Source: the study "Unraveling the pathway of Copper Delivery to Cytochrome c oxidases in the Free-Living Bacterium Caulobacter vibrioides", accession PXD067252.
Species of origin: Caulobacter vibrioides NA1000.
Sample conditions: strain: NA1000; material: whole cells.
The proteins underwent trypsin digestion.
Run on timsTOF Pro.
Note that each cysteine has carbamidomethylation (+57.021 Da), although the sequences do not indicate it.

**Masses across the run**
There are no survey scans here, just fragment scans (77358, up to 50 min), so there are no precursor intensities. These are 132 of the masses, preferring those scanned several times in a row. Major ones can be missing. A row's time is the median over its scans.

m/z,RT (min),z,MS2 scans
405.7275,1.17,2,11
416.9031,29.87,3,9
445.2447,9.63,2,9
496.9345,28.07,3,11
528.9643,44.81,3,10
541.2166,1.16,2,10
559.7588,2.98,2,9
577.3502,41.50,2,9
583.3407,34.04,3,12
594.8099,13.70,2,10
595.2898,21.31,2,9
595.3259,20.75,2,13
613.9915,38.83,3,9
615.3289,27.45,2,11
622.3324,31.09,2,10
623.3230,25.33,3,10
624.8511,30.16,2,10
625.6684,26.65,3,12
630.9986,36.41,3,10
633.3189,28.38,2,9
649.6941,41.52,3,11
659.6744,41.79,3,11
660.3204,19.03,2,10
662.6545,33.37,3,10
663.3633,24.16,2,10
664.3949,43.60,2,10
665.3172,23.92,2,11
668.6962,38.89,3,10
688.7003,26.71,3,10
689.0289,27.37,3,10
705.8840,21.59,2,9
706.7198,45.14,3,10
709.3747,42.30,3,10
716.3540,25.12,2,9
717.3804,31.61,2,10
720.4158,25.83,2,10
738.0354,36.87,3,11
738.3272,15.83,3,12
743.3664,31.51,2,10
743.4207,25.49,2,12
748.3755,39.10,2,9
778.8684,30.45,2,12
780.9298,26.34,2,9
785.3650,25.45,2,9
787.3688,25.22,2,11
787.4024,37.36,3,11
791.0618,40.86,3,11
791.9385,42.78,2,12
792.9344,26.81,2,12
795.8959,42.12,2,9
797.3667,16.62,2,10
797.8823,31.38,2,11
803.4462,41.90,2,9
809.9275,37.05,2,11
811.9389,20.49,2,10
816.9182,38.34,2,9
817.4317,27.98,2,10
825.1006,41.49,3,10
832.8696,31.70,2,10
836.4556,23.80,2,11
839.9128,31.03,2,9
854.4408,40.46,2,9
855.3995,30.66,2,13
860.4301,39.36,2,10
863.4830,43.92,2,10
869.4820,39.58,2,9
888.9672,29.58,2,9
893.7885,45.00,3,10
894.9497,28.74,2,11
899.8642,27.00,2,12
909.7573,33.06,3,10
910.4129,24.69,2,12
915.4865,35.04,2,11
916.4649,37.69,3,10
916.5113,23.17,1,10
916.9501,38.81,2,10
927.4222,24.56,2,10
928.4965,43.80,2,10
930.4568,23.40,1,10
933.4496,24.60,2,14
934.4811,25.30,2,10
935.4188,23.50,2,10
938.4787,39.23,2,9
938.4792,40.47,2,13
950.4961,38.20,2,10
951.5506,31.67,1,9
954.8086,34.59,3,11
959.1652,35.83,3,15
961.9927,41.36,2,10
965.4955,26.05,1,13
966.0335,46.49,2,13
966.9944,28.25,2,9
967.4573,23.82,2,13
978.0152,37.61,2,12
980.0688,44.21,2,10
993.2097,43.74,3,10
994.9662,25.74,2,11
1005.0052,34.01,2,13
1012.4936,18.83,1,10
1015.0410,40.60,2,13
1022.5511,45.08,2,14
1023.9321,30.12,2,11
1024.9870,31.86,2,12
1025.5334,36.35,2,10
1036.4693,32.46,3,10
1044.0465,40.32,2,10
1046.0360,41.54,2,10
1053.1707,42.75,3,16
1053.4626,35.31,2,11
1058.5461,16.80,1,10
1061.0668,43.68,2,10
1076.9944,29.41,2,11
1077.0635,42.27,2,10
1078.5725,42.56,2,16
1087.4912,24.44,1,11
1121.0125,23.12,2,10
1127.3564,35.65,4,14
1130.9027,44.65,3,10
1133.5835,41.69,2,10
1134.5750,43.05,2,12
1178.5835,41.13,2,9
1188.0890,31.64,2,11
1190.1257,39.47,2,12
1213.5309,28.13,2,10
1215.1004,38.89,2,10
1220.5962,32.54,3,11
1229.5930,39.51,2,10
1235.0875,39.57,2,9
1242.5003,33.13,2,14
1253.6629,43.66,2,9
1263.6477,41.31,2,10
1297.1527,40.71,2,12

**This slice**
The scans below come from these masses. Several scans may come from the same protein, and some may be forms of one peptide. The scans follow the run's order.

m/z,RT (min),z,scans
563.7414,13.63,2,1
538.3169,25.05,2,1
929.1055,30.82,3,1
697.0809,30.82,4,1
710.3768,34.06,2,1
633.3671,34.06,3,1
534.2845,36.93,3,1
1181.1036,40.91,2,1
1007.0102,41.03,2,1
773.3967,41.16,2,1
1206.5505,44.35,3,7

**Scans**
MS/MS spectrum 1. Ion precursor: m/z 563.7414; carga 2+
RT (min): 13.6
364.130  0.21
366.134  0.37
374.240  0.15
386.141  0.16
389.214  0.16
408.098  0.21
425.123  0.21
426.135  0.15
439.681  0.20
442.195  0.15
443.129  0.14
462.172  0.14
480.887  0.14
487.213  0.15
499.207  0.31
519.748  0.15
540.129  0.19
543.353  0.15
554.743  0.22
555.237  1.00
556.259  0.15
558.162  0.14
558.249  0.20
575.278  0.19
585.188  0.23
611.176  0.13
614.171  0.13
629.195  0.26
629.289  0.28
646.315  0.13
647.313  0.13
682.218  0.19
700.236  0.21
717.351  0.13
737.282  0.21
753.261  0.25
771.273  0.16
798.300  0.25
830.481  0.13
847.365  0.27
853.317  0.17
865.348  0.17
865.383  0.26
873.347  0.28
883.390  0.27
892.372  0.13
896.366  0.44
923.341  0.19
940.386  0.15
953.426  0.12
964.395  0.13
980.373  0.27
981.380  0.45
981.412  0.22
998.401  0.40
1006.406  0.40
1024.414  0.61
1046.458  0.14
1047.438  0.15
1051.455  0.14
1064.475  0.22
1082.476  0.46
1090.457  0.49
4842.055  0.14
Candidate: no peptide assigned

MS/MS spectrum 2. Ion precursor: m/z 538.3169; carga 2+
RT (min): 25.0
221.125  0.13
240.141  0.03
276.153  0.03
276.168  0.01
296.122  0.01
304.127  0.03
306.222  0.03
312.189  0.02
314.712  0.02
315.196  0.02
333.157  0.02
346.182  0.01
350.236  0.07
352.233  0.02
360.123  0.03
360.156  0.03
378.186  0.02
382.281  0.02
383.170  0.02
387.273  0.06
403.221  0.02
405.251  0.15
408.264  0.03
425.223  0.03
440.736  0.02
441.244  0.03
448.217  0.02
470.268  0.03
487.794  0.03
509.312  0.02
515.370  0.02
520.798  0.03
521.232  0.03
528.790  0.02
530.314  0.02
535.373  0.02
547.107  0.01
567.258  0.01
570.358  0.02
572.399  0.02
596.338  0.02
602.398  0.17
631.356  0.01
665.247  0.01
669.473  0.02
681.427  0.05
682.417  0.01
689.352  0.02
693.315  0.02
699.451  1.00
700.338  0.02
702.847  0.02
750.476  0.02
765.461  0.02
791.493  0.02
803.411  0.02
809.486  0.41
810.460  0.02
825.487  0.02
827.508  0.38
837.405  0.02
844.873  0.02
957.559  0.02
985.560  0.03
Candidate: TFQPSKLVR
How sure: 99%
Close rivals: nothing close
Ion assignments:
- 699.451: y6
- 809.486: y7-H2O
- 827.508: y7
- 602.398: y5
- 405.251: y7-H2O²⁺
- 221.125: a2
- 350.236: y6²⁺
- 387.273: y3
- 487.794: y8²⁺
- 441.244: internal QPSK
- 360.156: b3-NH3
- 515.370: y4
- 957.559: y8-NH3
- 689.352: b6
- 682.417: y6-NH3

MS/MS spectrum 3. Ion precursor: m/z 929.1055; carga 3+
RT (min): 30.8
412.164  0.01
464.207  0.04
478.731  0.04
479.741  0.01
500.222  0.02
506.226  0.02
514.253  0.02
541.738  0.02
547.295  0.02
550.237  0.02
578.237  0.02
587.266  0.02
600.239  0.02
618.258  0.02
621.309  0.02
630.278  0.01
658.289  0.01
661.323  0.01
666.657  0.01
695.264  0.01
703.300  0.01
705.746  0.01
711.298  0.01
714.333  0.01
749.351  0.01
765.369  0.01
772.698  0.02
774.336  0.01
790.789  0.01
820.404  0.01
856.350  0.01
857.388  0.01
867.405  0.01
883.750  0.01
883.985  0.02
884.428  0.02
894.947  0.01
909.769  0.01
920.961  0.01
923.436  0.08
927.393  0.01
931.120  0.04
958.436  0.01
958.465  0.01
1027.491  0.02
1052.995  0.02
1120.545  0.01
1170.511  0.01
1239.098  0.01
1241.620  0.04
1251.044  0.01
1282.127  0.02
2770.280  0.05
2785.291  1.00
Candidate: HSSGGSSGGAAAATASGMVTIAHASDGGGSIR
How sure: 90%
Close rivals: nothing close
Ion assignments:
- 2785.291: parent
- 923.436: parent-NH3³⁺
- 1241.620: y13
- 464.207: b12²⁺
- 478.731: y10²⁺
- 1027.491: y11
- 550.237: b14²⁺
- 514.253: y11²⁺
- 600.239: b7
- 621.309: y13²⁺
- 856.350: b11
- 920.961: y20-H2O²⁺
- 661.323: y7
- 1170.511: b15
- 927.393: b12

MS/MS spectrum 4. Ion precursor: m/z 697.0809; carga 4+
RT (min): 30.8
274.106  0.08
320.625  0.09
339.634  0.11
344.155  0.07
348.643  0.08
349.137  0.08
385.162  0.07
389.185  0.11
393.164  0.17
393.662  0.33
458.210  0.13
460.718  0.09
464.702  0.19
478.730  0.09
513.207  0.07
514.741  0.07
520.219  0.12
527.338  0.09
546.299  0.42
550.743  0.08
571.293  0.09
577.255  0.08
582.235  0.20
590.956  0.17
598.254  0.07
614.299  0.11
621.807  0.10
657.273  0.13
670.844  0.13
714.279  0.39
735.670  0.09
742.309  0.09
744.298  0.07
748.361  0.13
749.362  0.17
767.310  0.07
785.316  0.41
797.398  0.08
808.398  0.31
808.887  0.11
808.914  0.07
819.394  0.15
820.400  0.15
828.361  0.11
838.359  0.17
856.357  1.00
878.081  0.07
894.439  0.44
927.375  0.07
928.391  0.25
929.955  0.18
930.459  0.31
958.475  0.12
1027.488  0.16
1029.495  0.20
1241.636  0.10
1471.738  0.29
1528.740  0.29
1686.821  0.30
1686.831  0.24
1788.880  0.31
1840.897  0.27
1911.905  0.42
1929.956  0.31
The same neutral mass as scan 3, in a different charge state and at about the same time. Recurring here: that scan's b11, b12, y10²⁺, y11 and y13.
Candidate: HSSGGSSGGAAAATASGMVTIAHASDGGGSIR
How sure: 99%
Close rivals: nothing close
Ion assignments:
- 856.357: b11
- 894.439: y19²⁺
- 1911.905: y21-H2O
- 546.299: y6
- 785.316: b10
- 714.279: b9
- 808.398: y17²⁺
- 930.459: y20²⁺ isotope
- 1929.956: y21
- 1686.821: y18
- 1528.740: y16
- 1471.738: y15
- 1840.897: y20-H2O
- 582.235: b7-H2O
- 929.955: y20²⁺
- 838.359: b11-H2O
- 393.164: b10²⁺
- 1027.488: y11
- 820.400: y9 isotope
- 819.394: y9
- 748.361: y8
- 670.844: y14²⁺
- 828.361: a11
- 389.185: internal GMVT
- 1241.636: y13
- 478.730: y10²⁺
- 348.643: b9-H2O²⁺
- 513.207: b6
- 927.375: b12
- 767.310: b10-H2O

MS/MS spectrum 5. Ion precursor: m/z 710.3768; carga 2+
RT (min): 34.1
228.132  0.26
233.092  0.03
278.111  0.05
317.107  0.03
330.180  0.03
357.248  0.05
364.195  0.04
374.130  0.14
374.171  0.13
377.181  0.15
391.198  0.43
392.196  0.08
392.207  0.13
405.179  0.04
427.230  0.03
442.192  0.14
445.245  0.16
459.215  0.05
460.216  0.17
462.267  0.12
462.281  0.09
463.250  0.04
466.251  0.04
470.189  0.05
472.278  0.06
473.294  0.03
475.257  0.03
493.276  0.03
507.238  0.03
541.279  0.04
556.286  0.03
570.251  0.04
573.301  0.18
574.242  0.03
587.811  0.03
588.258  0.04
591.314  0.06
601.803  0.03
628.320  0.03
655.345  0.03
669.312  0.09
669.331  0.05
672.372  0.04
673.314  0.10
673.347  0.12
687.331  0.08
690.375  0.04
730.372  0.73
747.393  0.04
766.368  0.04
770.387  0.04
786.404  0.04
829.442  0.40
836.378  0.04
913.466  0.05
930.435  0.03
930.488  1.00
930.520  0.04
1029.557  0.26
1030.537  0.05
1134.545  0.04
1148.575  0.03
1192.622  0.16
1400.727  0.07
Candidate: LNYVTVGSNDLPK
How sure: 99%
Close rivals: nothing close
Ion assignments:
- 930.488: y9
- 730.372: y7
- 391.198: b3
- 829.442: y8
- 1029.557: y10
- 228.132: b2
- 573.301: b5-H2O
- 1192.622: y11
- 377.181: internal NYV
- 374.130: internal GSND
- 374.171: b3-NH3
- 673.347: y6
- 591.314: b5
- 472.278: y4
- 278.111: internal NY
- 357.248: y3
- 913.466: y9-NH3
- 690.375: b6
- 747.393: b7
- 672.372: b6-H2O
- 655.345: y6-H2O
- 317.107: internal SND
- 587.811: y11-H2O²⁺

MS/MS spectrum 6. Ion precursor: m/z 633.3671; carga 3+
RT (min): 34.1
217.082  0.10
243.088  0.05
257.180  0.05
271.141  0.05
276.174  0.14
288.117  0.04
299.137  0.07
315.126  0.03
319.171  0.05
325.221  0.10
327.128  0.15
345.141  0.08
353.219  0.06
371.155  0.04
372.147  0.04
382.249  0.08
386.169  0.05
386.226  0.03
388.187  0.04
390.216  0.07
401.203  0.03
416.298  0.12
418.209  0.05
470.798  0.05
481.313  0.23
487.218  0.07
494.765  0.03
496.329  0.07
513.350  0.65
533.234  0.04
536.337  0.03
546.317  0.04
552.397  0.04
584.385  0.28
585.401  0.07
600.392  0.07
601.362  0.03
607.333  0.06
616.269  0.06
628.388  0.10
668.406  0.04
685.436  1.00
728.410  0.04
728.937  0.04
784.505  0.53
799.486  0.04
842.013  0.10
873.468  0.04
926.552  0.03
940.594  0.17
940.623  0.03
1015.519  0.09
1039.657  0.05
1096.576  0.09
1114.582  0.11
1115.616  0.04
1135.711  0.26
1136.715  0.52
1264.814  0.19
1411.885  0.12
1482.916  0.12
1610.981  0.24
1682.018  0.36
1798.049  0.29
Candidate: TDAGAAFKPVGVVTAPLKR
How sure: 99%
Close rivals: nothing close
Ion assignments:
- 685.436: y6
- 513.350: y4
- 784.505: y7
- 1136.715: y11
- 1682.018: y17
- 584.385: y5
- 1610.981: y16
- 1264.814: y12
- 940.594: y9
- 327.128: b4-H2O
- 416.298: y3
- 1411.885: y13
- 1482.916: y14
- 1114.582: b12
- 217.082: b2
- 325.221: internal KPV
- 1015.519: b11
- 1096.576: b12-H2O
- 345.141: b4
- 496.329: y4-NH3
- 487.218: b6
- 353.219: internal PVGV
- 607.333: b13²⁺
- 616.269: b7-H2O
- 271.141: internal AGAA
- 1039.657: y10
- 470.798: y9²⁺
- 257.180: y4²⁺
- 288.117: b3
- 668.406: y6-NH3

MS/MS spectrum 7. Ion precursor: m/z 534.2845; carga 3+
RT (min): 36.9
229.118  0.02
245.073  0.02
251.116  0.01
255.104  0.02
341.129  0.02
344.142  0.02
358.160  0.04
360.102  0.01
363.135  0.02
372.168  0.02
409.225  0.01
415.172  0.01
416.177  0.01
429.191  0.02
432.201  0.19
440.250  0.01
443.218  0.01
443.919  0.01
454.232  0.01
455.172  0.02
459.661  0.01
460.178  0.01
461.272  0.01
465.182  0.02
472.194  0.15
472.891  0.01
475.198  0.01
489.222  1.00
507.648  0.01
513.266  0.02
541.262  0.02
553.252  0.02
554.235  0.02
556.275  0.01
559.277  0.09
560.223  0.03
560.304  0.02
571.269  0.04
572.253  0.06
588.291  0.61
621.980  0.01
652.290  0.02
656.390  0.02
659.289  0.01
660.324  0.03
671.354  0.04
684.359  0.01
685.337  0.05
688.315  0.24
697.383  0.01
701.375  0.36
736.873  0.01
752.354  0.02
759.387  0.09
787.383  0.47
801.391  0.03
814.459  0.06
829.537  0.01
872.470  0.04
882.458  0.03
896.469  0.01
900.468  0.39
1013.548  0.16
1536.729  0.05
Candidate: no reliable match

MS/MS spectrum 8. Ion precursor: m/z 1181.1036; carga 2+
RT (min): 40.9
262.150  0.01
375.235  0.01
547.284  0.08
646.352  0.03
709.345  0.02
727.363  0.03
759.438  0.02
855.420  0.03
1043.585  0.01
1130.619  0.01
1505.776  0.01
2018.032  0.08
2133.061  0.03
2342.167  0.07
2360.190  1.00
Candidate: no reliable match
Part of the spectrum fits: LNDPSSIQGGFNSGNLLVGDISR, charge 2, m/z 1180.58; its peaks: y2 262.150, y3 375.235, y5 547.284, y6 646.352, b7 727.363, y7 759.438, b8 855.420, y10 1043.585, y11 1130.619, y15 1505.776, y20 2018.032, y21 2133.061

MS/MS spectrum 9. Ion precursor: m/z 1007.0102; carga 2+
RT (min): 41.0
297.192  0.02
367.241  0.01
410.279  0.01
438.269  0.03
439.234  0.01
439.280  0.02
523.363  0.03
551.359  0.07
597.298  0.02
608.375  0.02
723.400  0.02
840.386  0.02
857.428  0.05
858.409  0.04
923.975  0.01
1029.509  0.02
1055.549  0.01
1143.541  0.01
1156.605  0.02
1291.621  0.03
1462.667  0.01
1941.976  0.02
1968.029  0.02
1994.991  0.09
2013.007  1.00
Candidate: APGVLLGDFNATPYSATYR
How sure: 99%
Close rivals: nothing close
Ion assignments:
- 2013.007: parent
- 551.359: b6
- 857.428: y7
- 438.269: b5
- 523.363: a6
- 597.298: y5
- 1941.976: y18
- 608.375: b7
- 723.400: b8
- 840.386: y7-NH3
- 1029.509: y9
- 1156.605: b12
- 410.279: a5
- 1143.541: y10
- 439.234: y3
- 1055.549: b11
- 1462.667: y13

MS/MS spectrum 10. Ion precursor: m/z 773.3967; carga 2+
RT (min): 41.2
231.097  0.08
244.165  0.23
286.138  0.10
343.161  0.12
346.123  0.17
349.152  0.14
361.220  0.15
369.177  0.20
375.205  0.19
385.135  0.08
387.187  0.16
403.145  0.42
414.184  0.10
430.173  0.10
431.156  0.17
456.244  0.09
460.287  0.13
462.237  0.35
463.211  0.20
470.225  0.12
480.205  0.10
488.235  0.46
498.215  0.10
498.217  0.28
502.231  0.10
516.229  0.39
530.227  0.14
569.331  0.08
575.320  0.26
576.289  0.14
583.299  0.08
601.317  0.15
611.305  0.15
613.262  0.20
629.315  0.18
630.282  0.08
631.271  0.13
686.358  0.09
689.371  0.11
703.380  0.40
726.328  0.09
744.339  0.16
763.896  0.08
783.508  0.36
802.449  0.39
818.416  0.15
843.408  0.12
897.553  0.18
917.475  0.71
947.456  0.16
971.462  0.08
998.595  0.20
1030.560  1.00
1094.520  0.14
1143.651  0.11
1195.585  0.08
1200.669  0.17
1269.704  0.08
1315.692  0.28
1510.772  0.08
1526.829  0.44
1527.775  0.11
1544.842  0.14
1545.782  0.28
Candidate: TEDGLLDVQLSMPK
How sure: 99%
Close rivals: nothing close
Ion assignments:
- 1030.560: y9
- 917.475: y8
- 488.235: a5
- 403.145: b4
- 703.380: y6
- 802.449: y7
- 516.229: b5
- 462.237: y4
- 1315.692: y12
- 1545.782: parent
- 498.217: b5-H2O
- 575.320: y5
- 244.165: y2
- 375.205: y3
- 629.315: b6
- 1200.669: y11
- 346.123: b3
- 744.339: b7
- 611.305: b6-H2O
- 601.317: a6
- 343.161: internal DVQ
- 843.408: b8
- 1143.651: y10
- 286.138: internal DGL
- 726.328: b7-H2O
- 456.244: internal LDVQ
- 686.358: y6-NH3
- 231.097: b2
- 385.135: b4-H2O
- 971.462: b9
Another precursor seems to contribute: NAYTFEELLACGR, charge 2, m/z 772.37; its peaks: b3 349.152, y4 463.211, y5 576.289, y6 689.371, y7 818.416, y8 947.456

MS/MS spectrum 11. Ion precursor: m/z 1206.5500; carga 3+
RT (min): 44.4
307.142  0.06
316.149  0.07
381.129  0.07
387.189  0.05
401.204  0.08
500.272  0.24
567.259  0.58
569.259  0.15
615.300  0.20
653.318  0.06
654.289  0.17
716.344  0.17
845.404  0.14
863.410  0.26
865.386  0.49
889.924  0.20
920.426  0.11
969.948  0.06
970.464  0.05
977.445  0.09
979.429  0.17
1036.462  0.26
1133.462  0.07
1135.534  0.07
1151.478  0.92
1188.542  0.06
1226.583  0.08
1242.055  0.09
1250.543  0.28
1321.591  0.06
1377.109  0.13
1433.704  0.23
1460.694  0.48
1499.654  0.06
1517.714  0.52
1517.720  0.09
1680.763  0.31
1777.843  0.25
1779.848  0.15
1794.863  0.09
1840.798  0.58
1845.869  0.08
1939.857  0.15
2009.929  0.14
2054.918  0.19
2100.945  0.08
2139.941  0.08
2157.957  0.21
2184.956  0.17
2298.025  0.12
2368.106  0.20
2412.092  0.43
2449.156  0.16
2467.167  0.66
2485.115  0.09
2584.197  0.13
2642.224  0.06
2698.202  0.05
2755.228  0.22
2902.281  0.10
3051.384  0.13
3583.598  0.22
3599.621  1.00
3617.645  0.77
Candidate: no reliable match
Part of the spectrum fits: VTDAIDTFGGGTANLMNVCYGPLVNGNPNSPYCK, charge 3, m/z 1206.22; its peaks: y2 307.142, b3 316.149, b4 387.189, b5 500.272, y4 567.259, b6 615.300, y5 654.289, b7 716.344, b8 863.410, y7 865.386, y8 979.429, b12 1135.534, b18 1777.843, b20 2100.945, b21 2157.957, b23 2368.106, b24 2467.167

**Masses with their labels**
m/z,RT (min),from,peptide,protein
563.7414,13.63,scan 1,unlabelled,-
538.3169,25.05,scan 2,TFQPSKLVR,rpmH
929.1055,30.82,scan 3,HSSGGSSGGAAAATASGMVTIAHASDGGGSIR,Amidase family protein (A0A0H3C7T1)
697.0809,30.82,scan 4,HSSGGSSGGAAAATASGMVTIAHASDGGGSIR,Amidase family protein (A0A0H3C7T1)
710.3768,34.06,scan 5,LNYVTVGSNDLPK,Glyoxalase family protein (A0A0H3C5B2)
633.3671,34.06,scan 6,TDAGAAFKPVGVVTAPLKR,Amidase family protein (A0A0H3C7T1)
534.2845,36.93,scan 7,unlabelled,-
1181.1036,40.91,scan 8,unlabelled,-
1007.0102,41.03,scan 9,APGVLLGDFNATPYSATYR,Endonuclease/exonuclease/phosphatase family protein (A0A0H3C408)
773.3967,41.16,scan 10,TEDGLLDVQLSMPK,Organic hydroperoxide resistance protein (A0A0H3C6V9)
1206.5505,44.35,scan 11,unlabelled,-

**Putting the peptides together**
- Scans 3, 4 and 6: 2 peptides of Amidase family protein (CCNA_01384, A0A0H3C7T1). These scans cover residues 173-204 and 257-275 of its 495 residues.